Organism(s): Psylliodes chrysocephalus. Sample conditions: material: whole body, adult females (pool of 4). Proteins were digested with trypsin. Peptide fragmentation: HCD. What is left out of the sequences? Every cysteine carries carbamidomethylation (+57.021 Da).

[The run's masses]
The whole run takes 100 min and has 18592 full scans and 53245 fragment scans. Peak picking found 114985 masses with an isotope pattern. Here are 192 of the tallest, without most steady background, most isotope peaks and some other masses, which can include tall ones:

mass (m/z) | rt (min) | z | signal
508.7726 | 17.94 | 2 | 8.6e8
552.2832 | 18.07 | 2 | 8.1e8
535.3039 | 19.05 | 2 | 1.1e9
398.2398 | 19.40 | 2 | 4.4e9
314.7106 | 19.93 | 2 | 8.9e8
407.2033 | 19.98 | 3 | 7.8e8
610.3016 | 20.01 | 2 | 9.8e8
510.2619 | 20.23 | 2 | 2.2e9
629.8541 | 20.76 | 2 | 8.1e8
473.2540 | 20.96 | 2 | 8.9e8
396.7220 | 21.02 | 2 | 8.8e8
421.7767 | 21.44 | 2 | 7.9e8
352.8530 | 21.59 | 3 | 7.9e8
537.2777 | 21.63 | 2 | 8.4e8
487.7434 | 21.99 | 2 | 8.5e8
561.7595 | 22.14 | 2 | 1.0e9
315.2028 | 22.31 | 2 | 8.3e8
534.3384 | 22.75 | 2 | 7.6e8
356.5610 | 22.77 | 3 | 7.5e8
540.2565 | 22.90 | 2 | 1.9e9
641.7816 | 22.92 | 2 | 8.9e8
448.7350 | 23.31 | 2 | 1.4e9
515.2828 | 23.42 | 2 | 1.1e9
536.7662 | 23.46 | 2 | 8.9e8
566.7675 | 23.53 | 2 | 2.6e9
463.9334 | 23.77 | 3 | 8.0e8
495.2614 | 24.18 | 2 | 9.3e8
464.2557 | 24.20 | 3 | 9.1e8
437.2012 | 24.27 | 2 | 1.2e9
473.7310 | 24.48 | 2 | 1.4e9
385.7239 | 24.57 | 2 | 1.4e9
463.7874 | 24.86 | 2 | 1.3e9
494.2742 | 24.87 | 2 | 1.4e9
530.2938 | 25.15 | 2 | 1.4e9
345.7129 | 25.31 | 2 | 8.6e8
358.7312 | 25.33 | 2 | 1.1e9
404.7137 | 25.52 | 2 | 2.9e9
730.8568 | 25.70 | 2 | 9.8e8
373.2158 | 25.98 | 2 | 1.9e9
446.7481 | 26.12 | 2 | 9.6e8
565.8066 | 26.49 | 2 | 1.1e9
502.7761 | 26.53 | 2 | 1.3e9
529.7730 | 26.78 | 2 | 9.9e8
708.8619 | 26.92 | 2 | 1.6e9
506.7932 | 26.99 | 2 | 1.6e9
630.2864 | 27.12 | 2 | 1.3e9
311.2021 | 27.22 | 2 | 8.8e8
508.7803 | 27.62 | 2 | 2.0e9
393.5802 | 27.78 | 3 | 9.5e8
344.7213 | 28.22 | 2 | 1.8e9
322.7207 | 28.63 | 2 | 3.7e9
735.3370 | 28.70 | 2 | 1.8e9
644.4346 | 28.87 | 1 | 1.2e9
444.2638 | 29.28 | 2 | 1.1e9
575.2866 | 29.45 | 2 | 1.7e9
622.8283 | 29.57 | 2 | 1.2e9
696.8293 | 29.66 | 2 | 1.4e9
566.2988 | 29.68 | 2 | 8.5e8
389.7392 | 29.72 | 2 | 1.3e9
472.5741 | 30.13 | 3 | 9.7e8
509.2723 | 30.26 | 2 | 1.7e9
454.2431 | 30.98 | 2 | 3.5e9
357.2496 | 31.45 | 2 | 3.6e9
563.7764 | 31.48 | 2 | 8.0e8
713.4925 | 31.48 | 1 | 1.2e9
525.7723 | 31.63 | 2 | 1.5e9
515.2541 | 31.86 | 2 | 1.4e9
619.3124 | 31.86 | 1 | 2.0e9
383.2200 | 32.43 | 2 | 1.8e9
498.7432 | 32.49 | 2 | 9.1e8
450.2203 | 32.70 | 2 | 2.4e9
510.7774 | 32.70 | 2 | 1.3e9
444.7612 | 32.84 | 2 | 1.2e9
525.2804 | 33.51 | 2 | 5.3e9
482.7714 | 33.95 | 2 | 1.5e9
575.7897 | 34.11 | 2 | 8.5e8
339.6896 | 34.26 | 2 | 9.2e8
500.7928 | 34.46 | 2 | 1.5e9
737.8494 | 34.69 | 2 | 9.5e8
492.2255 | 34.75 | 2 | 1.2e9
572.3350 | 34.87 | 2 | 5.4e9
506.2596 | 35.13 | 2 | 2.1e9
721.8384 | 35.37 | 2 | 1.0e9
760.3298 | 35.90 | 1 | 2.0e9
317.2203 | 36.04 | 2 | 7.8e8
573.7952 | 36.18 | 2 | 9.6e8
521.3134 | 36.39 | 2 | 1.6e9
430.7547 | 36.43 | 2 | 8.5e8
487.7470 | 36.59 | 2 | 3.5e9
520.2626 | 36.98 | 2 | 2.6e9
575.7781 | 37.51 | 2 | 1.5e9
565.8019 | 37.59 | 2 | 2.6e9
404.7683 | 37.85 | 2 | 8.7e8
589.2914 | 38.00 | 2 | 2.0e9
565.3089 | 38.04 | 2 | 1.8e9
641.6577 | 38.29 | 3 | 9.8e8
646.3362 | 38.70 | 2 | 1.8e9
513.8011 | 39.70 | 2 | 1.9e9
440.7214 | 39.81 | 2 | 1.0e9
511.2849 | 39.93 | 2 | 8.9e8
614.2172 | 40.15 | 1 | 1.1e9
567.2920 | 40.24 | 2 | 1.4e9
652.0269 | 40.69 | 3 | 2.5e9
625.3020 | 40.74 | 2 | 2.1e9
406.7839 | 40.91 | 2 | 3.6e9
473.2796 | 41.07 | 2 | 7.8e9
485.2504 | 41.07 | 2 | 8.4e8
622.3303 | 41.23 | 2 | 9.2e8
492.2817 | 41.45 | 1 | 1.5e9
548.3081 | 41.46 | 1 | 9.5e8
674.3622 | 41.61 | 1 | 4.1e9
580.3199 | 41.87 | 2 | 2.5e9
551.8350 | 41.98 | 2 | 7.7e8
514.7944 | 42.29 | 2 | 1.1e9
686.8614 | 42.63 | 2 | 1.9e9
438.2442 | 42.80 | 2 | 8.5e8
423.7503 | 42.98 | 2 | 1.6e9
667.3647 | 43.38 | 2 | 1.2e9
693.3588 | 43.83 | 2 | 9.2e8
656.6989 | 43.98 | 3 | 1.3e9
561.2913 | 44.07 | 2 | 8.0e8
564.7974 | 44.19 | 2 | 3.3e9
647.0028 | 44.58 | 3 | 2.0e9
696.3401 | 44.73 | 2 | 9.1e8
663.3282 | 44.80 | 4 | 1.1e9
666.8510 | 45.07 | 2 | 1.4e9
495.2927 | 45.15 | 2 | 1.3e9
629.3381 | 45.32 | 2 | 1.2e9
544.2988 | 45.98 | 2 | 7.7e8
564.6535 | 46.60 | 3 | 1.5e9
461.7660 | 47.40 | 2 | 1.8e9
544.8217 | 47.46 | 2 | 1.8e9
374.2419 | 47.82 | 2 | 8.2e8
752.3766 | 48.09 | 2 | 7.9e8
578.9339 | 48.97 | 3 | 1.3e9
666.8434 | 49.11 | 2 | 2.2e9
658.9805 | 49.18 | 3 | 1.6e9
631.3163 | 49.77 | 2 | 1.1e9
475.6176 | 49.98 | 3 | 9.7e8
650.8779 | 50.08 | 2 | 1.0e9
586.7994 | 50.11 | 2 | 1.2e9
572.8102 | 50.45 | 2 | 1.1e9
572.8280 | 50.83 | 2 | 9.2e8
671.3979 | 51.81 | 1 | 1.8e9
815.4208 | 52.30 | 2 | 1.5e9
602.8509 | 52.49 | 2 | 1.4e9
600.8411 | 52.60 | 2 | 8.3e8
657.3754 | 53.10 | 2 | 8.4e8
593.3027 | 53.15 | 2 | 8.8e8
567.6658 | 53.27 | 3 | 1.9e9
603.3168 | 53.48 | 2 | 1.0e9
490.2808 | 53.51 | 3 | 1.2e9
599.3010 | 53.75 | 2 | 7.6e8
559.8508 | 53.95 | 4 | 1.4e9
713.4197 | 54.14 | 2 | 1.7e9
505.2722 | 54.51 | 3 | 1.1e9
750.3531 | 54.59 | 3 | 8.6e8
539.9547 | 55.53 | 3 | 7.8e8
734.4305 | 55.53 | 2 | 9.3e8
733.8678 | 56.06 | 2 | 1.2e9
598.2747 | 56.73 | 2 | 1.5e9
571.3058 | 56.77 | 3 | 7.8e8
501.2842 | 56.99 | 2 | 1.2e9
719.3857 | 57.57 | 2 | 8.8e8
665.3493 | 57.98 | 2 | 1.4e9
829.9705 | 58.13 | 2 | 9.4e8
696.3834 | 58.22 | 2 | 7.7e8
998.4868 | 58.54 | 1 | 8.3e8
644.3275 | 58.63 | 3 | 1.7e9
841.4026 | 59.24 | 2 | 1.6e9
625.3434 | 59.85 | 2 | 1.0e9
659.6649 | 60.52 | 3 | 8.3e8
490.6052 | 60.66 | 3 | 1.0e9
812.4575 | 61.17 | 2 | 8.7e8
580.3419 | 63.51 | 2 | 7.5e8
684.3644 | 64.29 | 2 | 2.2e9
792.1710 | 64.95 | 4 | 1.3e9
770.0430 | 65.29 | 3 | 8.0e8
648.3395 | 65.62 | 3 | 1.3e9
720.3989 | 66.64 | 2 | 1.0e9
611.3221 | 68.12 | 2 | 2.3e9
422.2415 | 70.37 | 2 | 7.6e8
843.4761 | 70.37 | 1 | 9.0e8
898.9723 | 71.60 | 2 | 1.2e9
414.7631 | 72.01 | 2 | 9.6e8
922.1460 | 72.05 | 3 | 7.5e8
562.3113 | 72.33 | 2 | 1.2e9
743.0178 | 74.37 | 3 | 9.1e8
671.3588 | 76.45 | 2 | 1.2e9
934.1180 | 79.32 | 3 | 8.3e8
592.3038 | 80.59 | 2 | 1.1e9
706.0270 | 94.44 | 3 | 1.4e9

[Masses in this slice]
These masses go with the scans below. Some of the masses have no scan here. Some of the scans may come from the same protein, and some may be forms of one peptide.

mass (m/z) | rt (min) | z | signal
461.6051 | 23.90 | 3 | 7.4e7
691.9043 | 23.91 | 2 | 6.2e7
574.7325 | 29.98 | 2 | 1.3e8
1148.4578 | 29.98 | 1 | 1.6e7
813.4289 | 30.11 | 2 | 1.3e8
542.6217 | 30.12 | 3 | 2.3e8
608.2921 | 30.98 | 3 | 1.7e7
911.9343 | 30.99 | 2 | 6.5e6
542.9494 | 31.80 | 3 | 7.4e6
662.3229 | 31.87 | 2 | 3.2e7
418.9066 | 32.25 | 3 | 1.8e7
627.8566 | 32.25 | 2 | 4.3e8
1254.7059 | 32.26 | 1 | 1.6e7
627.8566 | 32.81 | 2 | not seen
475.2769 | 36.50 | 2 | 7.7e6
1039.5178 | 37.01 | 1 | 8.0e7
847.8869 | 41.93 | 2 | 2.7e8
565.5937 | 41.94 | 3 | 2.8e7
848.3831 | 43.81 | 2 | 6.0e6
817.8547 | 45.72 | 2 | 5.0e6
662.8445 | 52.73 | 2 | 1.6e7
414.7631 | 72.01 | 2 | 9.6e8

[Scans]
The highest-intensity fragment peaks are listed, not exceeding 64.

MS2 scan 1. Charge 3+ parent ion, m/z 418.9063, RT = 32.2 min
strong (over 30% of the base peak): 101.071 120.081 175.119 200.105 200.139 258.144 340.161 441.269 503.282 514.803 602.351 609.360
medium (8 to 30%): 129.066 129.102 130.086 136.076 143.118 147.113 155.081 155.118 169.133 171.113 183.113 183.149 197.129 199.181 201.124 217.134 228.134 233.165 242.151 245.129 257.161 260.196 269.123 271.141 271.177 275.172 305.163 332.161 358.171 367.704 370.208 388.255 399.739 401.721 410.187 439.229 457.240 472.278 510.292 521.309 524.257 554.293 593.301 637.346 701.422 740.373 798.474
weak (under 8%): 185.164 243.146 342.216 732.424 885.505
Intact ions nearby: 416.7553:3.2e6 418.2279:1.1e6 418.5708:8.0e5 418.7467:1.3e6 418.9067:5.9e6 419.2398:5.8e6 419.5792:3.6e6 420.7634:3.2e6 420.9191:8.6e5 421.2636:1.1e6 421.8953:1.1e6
What each peak is:
- y1, 147.113
- y2, 275.172
- y3, 388.255
- y4, 503.282
- y5, 602.351
- y6, 701.422
- y7, 798.474
- y7++, 399.739
- y8, 885.505
- b2, 129.066
- b3, 200.105
- b4, 271.141
- b5, 370.208
- b6, 457.240
- b7, 554.293
- y1-H2O, 129.102
- y1-NH3, 130.086
- y2-H2O, 257.161
- y2-NH3, 258.144
- b6-H2O, 439.229
- a2, 101.071
- a4, 243.146
- a5, 342.216
- int AAV, 242.151
First choice: AGAAVSPVVDLQK
Confidence: 99%

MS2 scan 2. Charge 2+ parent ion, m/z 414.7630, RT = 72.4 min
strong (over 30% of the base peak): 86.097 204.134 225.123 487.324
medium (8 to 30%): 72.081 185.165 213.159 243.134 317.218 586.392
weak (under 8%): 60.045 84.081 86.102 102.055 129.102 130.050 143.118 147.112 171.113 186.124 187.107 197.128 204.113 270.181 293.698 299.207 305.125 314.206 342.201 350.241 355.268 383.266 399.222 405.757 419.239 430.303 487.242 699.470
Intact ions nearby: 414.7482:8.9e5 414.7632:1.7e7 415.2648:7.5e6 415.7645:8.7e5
What each peak is:
- y1, 147.112
- y2, 204.134
- y3, 317.218
- y4, 430.303
- y5, 487.324
- y6, 586.392
- y6++, 293.698
- y7, 699.470
- y7++, 350.241
- b1, 130.050
- b2, 243.134
- b3, 342.201
- b4, 399.222
- y1-H2O, 129.102
- y2-H2O, 186.124
- y2-NH3, 187.107
- y3-H2O, 299.207
- b2-H2O, 225.123
- a1, 102.055
- a3, 314.206
- precursor-H2O++, 405.757
- int GI-CO, 143.118
- int GI, 171.113
- int LV-CO, 185.165
- int LV, 213.159
- int LVG, 270.181
- int LVGI, 383.266
- Imm-S, 60.045
- Imm-V, 72.081
- Imm-K-NH3, 84.081
- Imm-L/I, 86.097
First choice: [Acetyl]-SLVGILGK
Confidence: 60%
Lower-ranked matches: [Acetyl]-SIVGLIGK (prob. 35%)
Mass alone cannot separate the I and L versions.

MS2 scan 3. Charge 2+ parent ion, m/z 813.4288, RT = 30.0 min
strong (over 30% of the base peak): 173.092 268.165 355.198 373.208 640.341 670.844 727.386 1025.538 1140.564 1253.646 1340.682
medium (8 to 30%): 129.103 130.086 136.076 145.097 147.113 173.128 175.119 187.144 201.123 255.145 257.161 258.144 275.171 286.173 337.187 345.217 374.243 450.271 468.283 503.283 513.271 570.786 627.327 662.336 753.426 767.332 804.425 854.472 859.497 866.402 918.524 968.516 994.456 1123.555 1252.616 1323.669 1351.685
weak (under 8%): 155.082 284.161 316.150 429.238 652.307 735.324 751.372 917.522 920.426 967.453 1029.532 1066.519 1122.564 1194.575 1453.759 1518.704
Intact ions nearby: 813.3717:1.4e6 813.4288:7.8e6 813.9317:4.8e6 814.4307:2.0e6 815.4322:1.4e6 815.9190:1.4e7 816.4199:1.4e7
What each peak is:
- y1, 147.113
- y2, 275.171
- y3, 374.243
- y4, 503.283
- y5, 640.341
- y6, 753.426
- y7, 854.472
- y8, 968.516
- y9, 1025.538
- y9++, 513.271
- y10, 1140.564
- y10++, 570.786
- y11, 1253.646
- y11++, 627.327
- y12, 1340.682
- y12++, 670.844
- y13, 1453.759
- y13++, 727.386
- b2, 173.092
- b3, 286.173
- b4, 373.208
- b12, 1252.616
- b13, 1351.685
- y1-H2O, 129.103
- y1-NH3, 130.086
- y2-H2O, 257.161
- y2-NH3, 258.144
- y10-H2O, 1122.564
- y12-NH3++, 662.336
- b2-H2O, 155.082
- b3-H2O, 268.165
- b4-H2O, 355.198
- b5-H2O, 468.283
- a2, 145.097
- precursor-H2O++, 804.425
- int IS-CO, 173.128
- int IS, 201.123
- int SID, 316.150
First choice: ATISIDGNTLHEVQK
Confidence: 99%

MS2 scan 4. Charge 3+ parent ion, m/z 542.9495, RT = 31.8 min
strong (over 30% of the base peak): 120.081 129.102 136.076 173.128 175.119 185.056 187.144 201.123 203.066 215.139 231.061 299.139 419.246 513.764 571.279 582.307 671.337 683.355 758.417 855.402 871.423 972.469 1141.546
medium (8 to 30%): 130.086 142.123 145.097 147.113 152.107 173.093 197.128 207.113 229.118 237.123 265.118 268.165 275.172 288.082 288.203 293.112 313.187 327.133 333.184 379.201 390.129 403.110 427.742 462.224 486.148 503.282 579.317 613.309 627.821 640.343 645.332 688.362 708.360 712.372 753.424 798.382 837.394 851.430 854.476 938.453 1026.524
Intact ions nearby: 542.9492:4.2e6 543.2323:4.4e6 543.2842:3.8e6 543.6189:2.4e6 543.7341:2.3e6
Relative to scan 3, this peptide measures about 0.98 Da heavier. Shared peaks include scan 3's b2, y1, y2, y4, y5, y6 and y7. Shifted by that mass, divided by the ion's charge: that scan's y9 to 1026.524, y9++ to 513.764, y10 to 1141.546, y10++ to 571.279, y11++ to 627.821.
What each peak is:
- y1, 147.113
- y2, 275.172
- y4, 503.282
- y5, 640.343
- y6, 753.424
- y7, 854.476
- y7++, 427.742
- y9, 1026.524
- y9++, 513.764
- y10, 1141.546
- y10++, 571.279
- y11++, 627.821
- y12++, 671.337
- b2, 173.093
- y1-H2O, 129.102
- y1-NH3, 130.086
- b3-H2O, 268.165
- a2, 145.097
First choice: ATISIDGN[Deamidated]TLHEVQK
Confidence: 98%

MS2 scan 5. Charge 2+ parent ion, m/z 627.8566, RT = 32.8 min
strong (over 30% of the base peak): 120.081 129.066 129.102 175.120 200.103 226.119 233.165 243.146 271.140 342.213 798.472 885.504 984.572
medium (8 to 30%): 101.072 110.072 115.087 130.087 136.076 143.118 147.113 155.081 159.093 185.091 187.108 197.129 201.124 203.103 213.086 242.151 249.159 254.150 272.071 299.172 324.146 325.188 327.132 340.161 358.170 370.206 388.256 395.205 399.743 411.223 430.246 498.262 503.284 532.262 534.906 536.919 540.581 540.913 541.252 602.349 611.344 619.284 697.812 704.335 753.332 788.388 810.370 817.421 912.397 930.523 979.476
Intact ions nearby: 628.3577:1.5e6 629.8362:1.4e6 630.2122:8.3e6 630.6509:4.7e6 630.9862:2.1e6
The same neutral mass as scan 1, in a different charge state. Recurring here: that scan's b5, y1, y3, y4, y5, y7, y7++ and y8.
What each peak is:
- y1, 147.113
- y3, 388.256
- y4, 503.284
- y5, 602.349
- y7, 798.472
- y7++, 399.743
- y8, 885.504
- y9, 984.572
- b2, 129.066
- b3, 200.103
- b4, 271.140
- b5, 370.206
- y1-H2O, 129.102
- y1-NH3, 130.087
- a2, 101.072
- a4, 243.146
- a5, 342.213
- int SP, 185.091
- int VS, 187.108
- int PV, 197.129
- int LQ, 242.151
- int GAAV, 299.172
- int PVVD, 411.223
First choice: AGAAVSPVVDLQK
Confidence: 99%

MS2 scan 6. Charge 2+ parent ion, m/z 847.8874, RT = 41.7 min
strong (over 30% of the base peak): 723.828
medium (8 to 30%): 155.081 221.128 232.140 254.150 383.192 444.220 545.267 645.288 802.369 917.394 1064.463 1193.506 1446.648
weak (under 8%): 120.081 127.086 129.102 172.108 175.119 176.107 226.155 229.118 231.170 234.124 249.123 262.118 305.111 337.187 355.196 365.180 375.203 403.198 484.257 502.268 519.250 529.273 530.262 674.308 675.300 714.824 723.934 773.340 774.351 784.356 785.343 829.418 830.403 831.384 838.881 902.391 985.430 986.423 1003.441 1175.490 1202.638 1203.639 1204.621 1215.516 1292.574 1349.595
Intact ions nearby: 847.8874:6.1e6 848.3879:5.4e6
What each peak is:
- y1, 175.119
- y2, 232.140
- y4, 444.220
- y5, 545.267
- y6, 674.308
- y7, 802.369
- y8, 917.394
- y9, 1064.463
- y10, 1193.506
- y11, 1292.574
- y12, 1349.595
- y12++, 675.300
- y13, 1446.648
- y13++, 723.828
- y14++, 774.351
- b2, 249.123
- b4, 403.198
- b5, 502.268
- y7-H2O, 784.356
- y7-NH3, 785.343
- y10-H2O, 1175.490
- y13-H2O++, 714.824
- b5-H2O, 484.257
- a2, 221.128
- a4, 375.203
- precursor-H2O++, 838.881
- int PG-CO, 127.086
- int PG, 155.081
- int VE, 229.118
- int PGV, 254.150
- int TPGV, 355.196
- int PGVE, 383.192
- int PGVEF, 530.262
- int PGVEFD, 645.288
- Imm-F, 120.081
First choice: FTPGVEFDQETPDGR
Confidence: 99%

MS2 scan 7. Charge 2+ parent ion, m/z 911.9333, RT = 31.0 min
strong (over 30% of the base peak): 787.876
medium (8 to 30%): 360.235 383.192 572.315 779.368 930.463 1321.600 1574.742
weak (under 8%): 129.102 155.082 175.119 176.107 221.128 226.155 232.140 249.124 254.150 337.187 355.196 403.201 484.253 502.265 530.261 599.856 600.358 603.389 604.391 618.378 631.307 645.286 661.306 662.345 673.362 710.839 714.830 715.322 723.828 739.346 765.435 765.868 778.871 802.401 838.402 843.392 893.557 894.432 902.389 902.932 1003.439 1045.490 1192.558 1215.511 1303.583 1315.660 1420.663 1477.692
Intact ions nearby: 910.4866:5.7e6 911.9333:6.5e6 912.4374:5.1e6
Against scan 6, this peptide measures about 128.09 Da heavier. The peaks in common include that scan's b2, b4 and b5. Shifted by that mass: that scan's y2 to 360.235 (y3 here), y4 to 572.315 (y5 here), y5 to 673.362 (y6 here), y6 to 802.401 (y7 here), y7 to 930.463 (y8 here).
What each peak is:
- y3, 360.235
- y5, 572.315
- y6, 673.362
- y7, 802.401
- y8, 930.463
- y9, 1045.490
- y10, 1192.558
- y11, 1321.600
- y11++, 661.306
- y12, 1420.663
- y12++, 710.839
- y13, 1477.692
- y13++, 739.346
- y14, 1574.742
- y14++, 787.876
- y15++, 838.402
- b2, 249.124
- b4, 403.201
- b5, 502.265
- b6, 631.307
- y1-H2O, 129.102
- y11-H2O, 1303.583
- y14-H2O++, 778.871
- y14-NH3++, 779.368
- b5-H2O, 484.253
- a2, 221.128
- precursor-H2O++, 902.932
- int PG, 155.082
- int PGV, 254.150
- int TPGV, 355.196
- int PGVE, 383.192
- int PGVEF, 530.261
- int PGVEFD, 645.286
First choice: FTPGVEFDQETPDGRK
Confidence: 99%

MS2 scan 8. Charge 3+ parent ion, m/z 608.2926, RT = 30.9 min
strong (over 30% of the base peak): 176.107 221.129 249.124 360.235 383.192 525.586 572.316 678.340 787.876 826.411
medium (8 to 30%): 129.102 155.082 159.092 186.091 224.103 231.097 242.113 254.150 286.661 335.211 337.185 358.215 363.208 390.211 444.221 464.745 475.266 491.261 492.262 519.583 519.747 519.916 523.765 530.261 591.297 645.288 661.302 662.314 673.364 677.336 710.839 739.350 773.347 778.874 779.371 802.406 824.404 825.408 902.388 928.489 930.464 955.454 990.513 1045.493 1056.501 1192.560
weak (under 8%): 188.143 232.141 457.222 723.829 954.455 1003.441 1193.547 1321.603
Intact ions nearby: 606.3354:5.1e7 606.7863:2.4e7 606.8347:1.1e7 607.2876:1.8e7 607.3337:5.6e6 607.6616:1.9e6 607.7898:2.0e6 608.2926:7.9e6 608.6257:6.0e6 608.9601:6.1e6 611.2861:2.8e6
Same neutral mass as scan 7, in a different charge state and at about the same time. The peaks in common include scan 7's y8, y9, y10, y11, y11++, y12++, y13++ and y14++.
What each peak is:
- y3, 360.235
- y4, 475.266
- y5, 572.316
- y5++, 286.661
- y6, 673.364
- y6++, 337.185
- y7, 802.406
- y8, 930.464
- y9, 1045.493
- y10, 1192.560
- y11, 1321.603
- y11++, 661.302
- y12++, 710.839
- y13++, 739.350
- y14++, 787.876
- y14+++, 525.586
- b2, 249.124
- y1-H2O, 129.102
- y8-NH3++, 457.222
- y14-H2O++, 778.874
- y14-NH3++, 779.371
- a2, 221.129
- int PG, 155.082
- int ET, 231.097
- int PGV, 254.150
- int PGVE, 383.192
- int PGVEF, 530.261
- int PGVEFD, 645.288
First choice: FTPGVEFDQETPDGRK
Confidence: 99%

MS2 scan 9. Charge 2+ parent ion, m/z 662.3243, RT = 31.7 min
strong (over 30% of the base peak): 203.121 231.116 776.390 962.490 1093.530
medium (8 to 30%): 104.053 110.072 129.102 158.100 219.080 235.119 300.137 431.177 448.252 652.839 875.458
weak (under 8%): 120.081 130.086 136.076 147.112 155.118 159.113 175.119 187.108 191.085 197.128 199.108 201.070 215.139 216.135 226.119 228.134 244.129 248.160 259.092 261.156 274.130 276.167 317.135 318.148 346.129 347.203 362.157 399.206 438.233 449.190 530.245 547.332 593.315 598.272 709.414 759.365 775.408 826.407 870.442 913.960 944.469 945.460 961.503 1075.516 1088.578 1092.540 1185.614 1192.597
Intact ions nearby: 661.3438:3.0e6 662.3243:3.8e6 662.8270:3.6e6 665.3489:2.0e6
What each peak is:
- y1, 175.119
- y2, 276.167
- y3, 347.203
- y4, 448.252
- y7, 776.390
- y8, 875.458
- y8++, 438.233
- y9, 962.490
- y10, 1093.530
- y11, 1192.597
- b2, 231.116
- b3, 362.157
- b4, 449.190
- y7-NH3, 759.365
- y9-NH3, 945.460
- y10-H2O, 1075.516
- b4-H2O, 431.177
- b5-H2O, 530.245
- a2, 203.121
- int SV-CO, 159.113
- int SV, 187.108
- int MS-CO, 191.085
- int MS-H2O, 201.070
- int MS, 219.080
- int VMS-H2O, 300.137
- int VMS, 318.148
- Imm-M, 104.053
First choice: MVMSVNN[Deamidated]VTATR
Confidence: 50%
Lower-ranked matches: MVMSVN[Deamidated]NVTATR (prob. 45%)
The doubt is over which residue is modified.

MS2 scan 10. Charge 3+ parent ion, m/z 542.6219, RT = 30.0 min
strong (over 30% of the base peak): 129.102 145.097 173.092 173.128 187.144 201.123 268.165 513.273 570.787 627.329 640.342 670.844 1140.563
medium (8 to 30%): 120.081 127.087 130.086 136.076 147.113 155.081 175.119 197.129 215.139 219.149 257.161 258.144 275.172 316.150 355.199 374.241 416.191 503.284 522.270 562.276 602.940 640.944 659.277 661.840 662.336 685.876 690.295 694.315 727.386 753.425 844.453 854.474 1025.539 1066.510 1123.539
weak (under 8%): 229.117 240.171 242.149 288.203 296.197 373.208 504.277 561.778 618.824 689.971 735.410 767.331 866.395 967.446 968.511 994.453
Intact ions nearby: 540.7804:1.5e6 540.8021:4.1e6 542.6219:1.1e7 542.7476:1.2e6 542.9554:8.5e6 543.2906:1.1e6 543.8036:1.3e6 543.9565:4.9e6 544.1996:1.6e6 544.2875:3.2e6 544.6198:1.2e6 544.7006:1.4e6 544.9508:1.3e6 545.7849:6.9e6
The same neutral mass as scan 3, in a different charge state and at about the same time. Shared peaks include scan 3's y8, y9, y9++, y10, y10++, y11++, y12++ and y13++.
What each peak is:
- y1, 147.113
- y2, 275.172
- y3, 374.241
- y4, 503.284
- y5, 640.342
- y6, 753.425
- y7, 854.474
- y8, 968.511
- y9, 1025.539
- y9++, 513.273
- y10, 1140.563
- y10++, 570.787
- y11++, 627.329
- y12++, 670.844
- y13++, 727.386
- b2, 173.092
- b4, 373.208
- y1-H2O, 129.102
- y1-NH3, 130.086
- y2-H2O, 257.161
- y2-NH3, 258.144
- y6-H2O, 735.410
- y10-NH3, 1123.539
- y10-H2O++, 561.778
- y10-NH3++, 562.276
- y12-H2O++, 661.840
- y12-NH3++, 662.336
- b2-H2O, 155.081
- b3-H2O, 268.165
- b4-H2O, 355.199
- a2, 145.097
- int IS-CO, 173.128
- int TI-CO, 187.144
- int TI-H2O, 197.129
- int IS, 201.123
- int TI, 215.139
- int ID, 229.117
- int SID, 316.150
First choice: ATISIDGNTLHEVQK
Confidence: 99%

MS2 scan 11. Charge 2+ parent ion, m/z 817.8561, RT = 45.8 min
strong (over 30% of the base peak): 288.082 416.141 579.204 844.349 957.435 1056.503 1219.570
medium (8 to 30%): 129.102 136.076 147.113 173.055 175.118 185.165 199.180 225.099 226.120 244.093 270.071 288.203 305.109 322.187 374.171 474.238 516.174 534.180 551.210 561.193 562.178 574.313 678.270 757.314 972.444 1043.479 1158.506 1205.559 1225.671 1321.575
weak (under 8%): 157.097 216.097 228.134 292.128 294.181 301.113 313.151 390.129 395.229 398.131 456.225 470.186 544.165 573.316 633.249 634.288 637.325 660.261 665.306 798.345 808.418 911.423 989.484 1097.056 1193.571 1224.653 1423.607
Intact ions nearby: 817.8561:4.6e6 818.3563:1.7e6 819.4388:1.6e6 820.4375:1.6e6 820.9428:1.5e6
What each peak is:
- y1, 147.113
- y2, 294.181
- y3, 395.229
- y6, 757.314
- y7, 844.349
- y8, 957.435
- y9, 1056.503
- y10, 1219.570
- b2, 173.055
- b3, 288.082
- b4, 416.141
- b5, 579.204
- b6, 678.270
- y1-H2O, 129.102
- y11-H2O++, 665.306
- b3-H2O, 270.071
- b4-H2O, 398.131
- b5-H2O, 561.193
- b5-NH3, 562.178
- b6-H2O, 660.261
- a5, 551.210
- int DQ-CO, 216.097
- int DQ, 244.093
- int QY, 292.128
- int GDQ, 301.113
- Imm-Y, 136.076
First choice: DGDQYVLSSCS[Formyl]TFK
Confidence: 45%
Lower-ranked matches: DGDQYVLSS[Formyl]CSTFK (prob. 45%)
The doubt is over which residue is modified.

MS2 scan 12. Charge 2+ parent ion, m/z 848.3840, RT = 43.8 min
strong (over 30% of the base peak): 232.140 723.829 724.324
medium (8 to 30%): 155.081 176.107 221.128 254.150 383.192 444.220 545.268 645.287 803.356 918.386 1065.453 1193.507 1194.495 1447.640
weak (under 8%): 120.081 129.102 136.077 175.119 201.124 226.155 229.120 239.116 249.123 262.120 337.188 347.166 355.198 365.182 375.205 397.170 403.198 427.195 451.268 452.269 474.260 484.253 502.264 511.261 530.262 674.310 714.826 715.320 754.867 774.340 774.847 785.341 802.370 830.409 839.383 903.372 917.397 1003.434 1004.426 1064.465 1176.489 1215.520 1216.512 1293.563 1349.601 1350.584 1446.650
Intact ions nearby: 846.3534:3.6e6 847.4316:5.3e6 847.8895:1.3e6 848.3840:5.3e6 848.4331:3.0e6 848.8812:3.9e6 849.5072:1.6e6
Against scan 6, the neutral mass is about 0.99 Da heavier. Recurring here: scan 6's b2, b4, b5, y1, y2, y4, y5 and y6. Shifted by that mass: that scan's y7 to 803.356, y8 to 918.386, y9 to 1065.453, y10 to 1194.495, y11 to 1293.563.
What each peak is:
- y1, 175.119
- y2, 232.140
- y3, 347.166
- y4, 444.220
- y5, 545.268
- y6, 674.310
- y7, 803.356
- y8, 918.386
- y9, 1065.453
- y10, 1194.495
- y11, 1293.563
- y12, 1350.584
- y13, 1447.640
- y13++, 724.324
- y14++, 774.847
- b2, 249.123
- b4, 403.198
- b5, 502.264
- b12, 1349.601
- y4-NH3, 427.195
- y7-H2O, 785.341
- y10-H2O, 1176.489
- y13-H2O++, 715.320
- b5-H2O, 484.253
- b9-H2O, 1004.426
- a2, 221.128
- a4, 375.205
- precursor-H2O++, 839.383
- int PG, 155.081
- int VE-CO, 201.124
- int VE, 229.120
- int PGV, 254.150
- int TPGV, 355.198
- int PGVE, 383.192
- int PGVEF, 530.262
- int PGVEFD, 645.287
- Imm-F, 120.081
First choice: FTPGVEFDQ[Deamidated]ETPDGR
Confidence: 85%

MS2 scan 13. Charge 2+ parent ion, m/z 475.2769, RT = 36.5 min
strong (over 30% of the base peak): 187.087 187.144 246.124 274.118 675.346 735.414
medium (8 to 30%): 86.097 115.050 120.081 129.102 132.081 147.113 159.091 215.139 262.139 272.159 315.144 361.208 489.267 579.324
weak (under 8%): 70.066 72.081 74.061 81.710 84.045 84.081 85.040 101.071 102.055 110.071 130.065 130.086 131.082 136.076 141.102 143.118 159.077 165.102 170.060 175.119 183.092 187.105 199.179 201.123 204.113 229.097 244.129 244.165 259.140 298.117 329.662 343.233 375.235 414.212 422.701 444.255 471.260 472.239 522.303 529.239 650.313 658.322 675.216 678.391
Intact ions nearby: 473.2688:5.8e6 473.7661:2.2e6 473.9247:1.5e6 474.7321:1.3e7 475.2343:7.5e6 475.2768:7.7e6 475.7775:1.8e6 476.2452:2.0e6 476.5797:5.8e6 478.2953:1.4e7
What each peak is:
- y1, 175.119
- y3, 375.235
- y4, 522.303
- y5, 579.324
- y6, 678.391
- y7, 735.414
- b2, 215.139
- b3, 272.159
- y2-NH3, 259.140
- a1, 74.061
- a2, 187.144
- a3, 244.165
- Imm-V, 72.081
- Imm-L/I, 86.097
- Imm-F, 120.081
First choice: TLGVGFVTR
Confidence: 99%

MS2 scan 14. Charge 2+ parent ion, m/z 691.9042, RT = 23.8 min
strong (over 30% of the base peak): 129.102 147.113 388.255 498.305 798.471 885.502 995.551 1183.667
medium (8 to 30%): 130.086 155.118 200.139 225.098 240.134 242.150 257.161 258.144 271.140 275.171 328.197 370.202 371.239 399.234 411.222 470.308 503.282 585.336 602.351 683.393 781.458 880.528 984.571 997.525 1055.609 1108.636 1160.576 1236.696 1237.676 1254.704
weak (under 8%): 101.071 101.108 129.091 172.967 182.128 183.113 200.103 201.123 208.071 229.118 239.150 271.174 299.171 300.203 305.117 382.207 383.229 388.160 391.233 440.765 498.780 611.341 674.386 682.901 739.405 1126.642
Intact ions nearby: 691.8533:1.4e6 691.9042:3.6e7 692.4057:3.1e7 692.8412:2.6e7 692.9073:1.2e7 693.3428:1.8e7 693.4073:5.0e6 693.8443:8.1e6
Relative to scan 5, the neutral mass is about 128.10 Da heavier. The peaks in common include scan 5's y1, y3, y4, y5, y7, y8 and y9. Shifted by that mass: scan 5's b2 to 257.161 (b3 here), b3 to 328.197 (b4 here), b4 to 399.234 (b5 here), b5 to 498.305 (b6 here).
What each peak is:
- y1, 147.113
- y2, 275.171
- y3, 388.255
- y4, 503.282
- y5, 602.351
- y7, 798.471
- y8, 885.502
- y9, 984.571
- y10, 1055.609
- y11, 1126.642
- y12, 1183.667
- y13, 1254.704
- b2, 200.139
- b3, 257.161
- b4, 328.197
- b5, 399.234
- b6, 498.305
- b7, 585.336
- b9, 781.458
- b9++, 391.233
- b10, 880.528
- b10++, 440.765
- b11, 995.551
- b12, 1108.636
- b13, 1236.696
- y1-H2O, 129.102
- y1-NH3, 130.086
- y2-NH3, 258.144
- y13-NH3, 1237.676
- b2-H2O, 182.128
- b2-NH3, 183.113
- b3-H2O, 239.150
- b3-NH3, 240.134
- b5-NH3, 382.207
- a1, 101.108
- a4, 300.203
- a5, 371.239
- a6, 470.308
- precursor-H2O++, 682.901
- precursor-NH3++, 683.393
- int AGA, 200.103
- int DL-CO, 201.123
- int DL, 229.118
- int LQ, 242.150
- int AGAA, 271.140
- int GAAV, 299.171
- int VSPV, 383.229
- int PVVD, 411.222
- Imm-Q, 101.071
First choice: KAGAAVSPVVDLQK
Confidence: 99%

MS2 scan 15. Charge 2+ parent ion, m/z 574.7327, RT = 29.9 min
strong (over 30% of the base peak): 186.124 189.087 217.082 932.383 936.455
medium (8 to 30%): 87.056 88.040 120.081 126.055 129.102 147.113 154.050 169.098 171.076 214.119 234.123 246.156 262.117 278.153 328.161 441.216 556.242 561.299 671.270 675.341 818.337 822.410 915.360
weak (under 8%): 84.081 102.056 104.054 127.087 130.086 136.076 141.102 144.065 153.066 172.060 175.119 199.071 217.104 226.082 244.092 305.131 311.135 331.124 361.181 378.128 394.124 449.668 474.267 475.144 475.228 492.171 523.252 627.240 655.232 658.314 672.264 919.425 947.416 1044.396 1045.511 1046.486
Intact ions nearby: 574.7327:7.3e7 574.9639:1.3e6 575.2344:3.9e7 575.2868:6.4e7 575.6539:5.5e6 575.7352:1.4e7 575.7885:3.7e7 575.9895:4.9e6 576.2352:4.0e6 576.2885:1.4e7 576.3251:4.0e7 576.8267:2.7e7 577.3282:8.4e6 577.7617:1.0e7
What each peak is:
- y1, 147.113
- y2, 278.153
- y3, 441.216
- y4, 556.242
- y5, 671.270
- y6, 818.337
- y7, 932.383
- b2, 217.082
- b3, 331.124
- y1-H2O, 129.102
- y1-NH3, 130.086
- y7-NH3, 915.360
- y8-NH3, 1044.396
- b2-H2O, 199.071
- a2, 189.087
- int EN-H2O, 226.082
- int NF-CO, 234.123
- int EN, 244.092
- int NF, 262.117
- int FDD, 378.128
- int DDY, 394.124
- int NFDD, 492.171
- Imm-K-NH3, 84.081
- Imm-N, 87.056
- Imm-D, 88.040
- Imm-E, 102.056
- Imm-M, 104.054
- Imm-F, 120.081
- Imm-Y, 136.076
First choice: SENFDDYMK
Confidence: 99%
Probably co-isolated: NVNFNSLDAR (2+), giving y1 175.119, b2 214.119, y2 246.156, b3 328.161, y3 361.181, y4 474.267, b4 475.228, y5 561.299, y6 675.341, y7 822.410, y8 936.455

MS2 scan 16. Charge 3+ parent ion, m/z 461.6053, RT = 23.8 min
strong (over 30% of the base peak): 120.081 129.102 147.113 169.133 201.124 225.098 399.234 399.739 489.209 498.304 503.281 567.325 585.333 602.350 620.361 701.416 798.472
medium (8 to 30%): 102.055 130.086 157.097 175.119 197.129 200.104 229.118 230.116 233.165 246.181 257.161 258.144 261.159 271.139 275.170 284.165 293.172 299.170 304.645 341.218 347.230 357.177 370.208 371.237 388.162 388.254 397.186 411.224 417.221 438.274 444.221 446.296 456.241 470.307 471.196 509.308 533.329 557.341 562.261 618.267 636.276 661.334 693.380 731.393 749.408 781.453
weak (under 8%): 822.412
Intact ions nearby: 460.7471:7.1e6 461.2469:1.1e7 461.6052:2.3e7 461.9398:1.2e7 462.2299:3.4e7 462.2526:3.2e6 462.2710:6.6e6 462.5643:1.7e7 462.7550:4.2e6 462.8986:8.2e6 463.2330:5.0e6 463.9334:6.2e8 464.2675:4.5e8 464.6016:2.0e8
The same neutral mass as scan 14, in a different charge state and at about the same time. The peaks in common include that scan's b7, b9, y1, y2, y3, y4, y5 and y7.
What each peak is:
- y1, 147.113
- y2, 275.170
- y3, 388.254
- y4, 503.281
- y5, 602.350
- y6, 701.416
- y7, 798.472
- y7++, 399.739
- b3, 257.161
- b5, 399.234
- b6, 498.304
- b7, 585.333
- b7++, 293.172
- b9, 781.453
- y1-H2O, 129.102
- y1-NH3, 130.086
- y2-NH3, 258.144
- b3-H2O++, 120.081
- b7-H2O, 567.325
- b7-H2O++, 284.165
- a5, 371.237
- a6, 470.307
- a7, 557.341
- int PV-CO, 169.133
- int PV, 197.129
- int AGA, 200.104
- int DL-CO, 201.124
- int DL, 229.118
- int AGAA, 271.139
- int GAAV, 299.170
- int DLQ, 357.177
- int PVVD, 411.224
- int VDLQ, 456.241
First choice: KAGAAVSPVVDLQK
Confidence: 99%

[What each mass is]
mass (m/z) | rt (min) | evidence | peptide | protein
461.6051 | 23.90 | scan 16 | KAGAAVSPVVDLQK | Fatty acid-binding protein, muscle (A0A9P0D148)
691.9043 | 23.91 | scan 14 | KAGAAVSPVVDLQK | Fatty acid-binding protein, muscle (A0A9P0D148)
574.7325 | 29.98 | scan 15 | SENFDDYMK | Fatty acid-binding protein, muscle (A0A9P0D148)
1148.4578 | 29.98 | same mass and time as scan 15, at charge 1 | SENFDDYMK | Fatty acid-binding protein, muscle (A0A9P0D148)
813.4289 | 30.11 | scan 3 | ATISIDGNTLHEVQK | Fatty acid-binding protein, muscle (A0A9P0D148)
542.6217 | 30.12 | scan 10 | ATISIDGNTLHEVQK | Fatty acid-binding protein, muscle (A0A9P0D148)
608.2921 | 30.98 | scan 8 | FTPGVEFDQETPDGRK | Fatty acid-binding protein, muscle (A0A9P0D148)
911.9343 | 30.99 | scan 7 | FTPGVEFDQETPDGRK | Fatty acid-binding protein, muscle (A0A9P0D148)
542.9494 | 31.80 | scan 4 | ATISIDGN[Deamidated]TLHEVQK | Fatty acid-binding protein, muscle (A0A9P0D148)
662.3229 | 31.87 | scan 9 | MVMSVNN[Deamidated]VTATR (site uncertain) | Fatty acid-binding protein, muscle (A0A9P0D148)
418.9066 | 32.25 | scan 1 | AGAAVSPVVDLQK | Fatty acid-binding protein, muscle (A0A9P0D148)
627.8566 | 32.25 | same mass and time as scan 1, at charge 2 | AGAAVSPVVDLQK | Fatty acid-binding protein, muscle (A0A9P0D148)
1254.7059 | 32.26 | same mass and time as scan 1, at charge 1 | AGAAVSPVVDLQK | Fatty acid-binding protein, muscle (A0A9P0D148)
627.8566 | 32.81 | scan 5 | AGAAVSPVVDLQK | Fatty acid-binding protein, muscle (A0A9P0D148)
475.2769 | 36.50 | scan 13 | TLGVGFVTR | Fatty acid-binding protein, muscle (A0A9P0D148)
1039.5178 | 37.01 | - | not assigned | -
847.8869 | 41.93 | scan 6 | FTPGVEFDQETPDGR | Fatty acid-binding protein, muscle (A0A9P0D148)
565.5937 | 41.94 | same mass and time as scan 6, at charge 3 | FTPGVEFDQETPDGR | Fatty acid-binding protein, muscle (A0A9P0D148)
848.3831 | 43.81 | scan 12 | FTPGVEFDQ[Deamidated]ETPDGR | Fatty acid-binding protein, muscle (A0A9P0D148)
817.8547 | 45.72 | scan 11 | DGDQYVLSSCS[Formyl]TFK (site uncertain) | Fatty acid-binding protein, muscle (A0A9P0D148)
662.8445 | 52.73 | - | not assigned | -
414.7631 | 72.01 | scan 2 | [Acetyl]-SLVGILGK (I or L uncertain) | Fatty acid-binding protein, muscle (A0A9P0D148)

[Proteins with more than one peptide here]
- Scans 1, 2, 3, 4, 5, 6, 7, 8, 9, 10, 11, 12, 13, 14, 15 and 16: 10 peptides of Fatty acid-binding protein, muscle (PSYICH_LOCUS9855, A0A9P0D148). These scans cover residues 2-9, 16-61, 67-82, 85-99 and 119-130 of its 136 residues.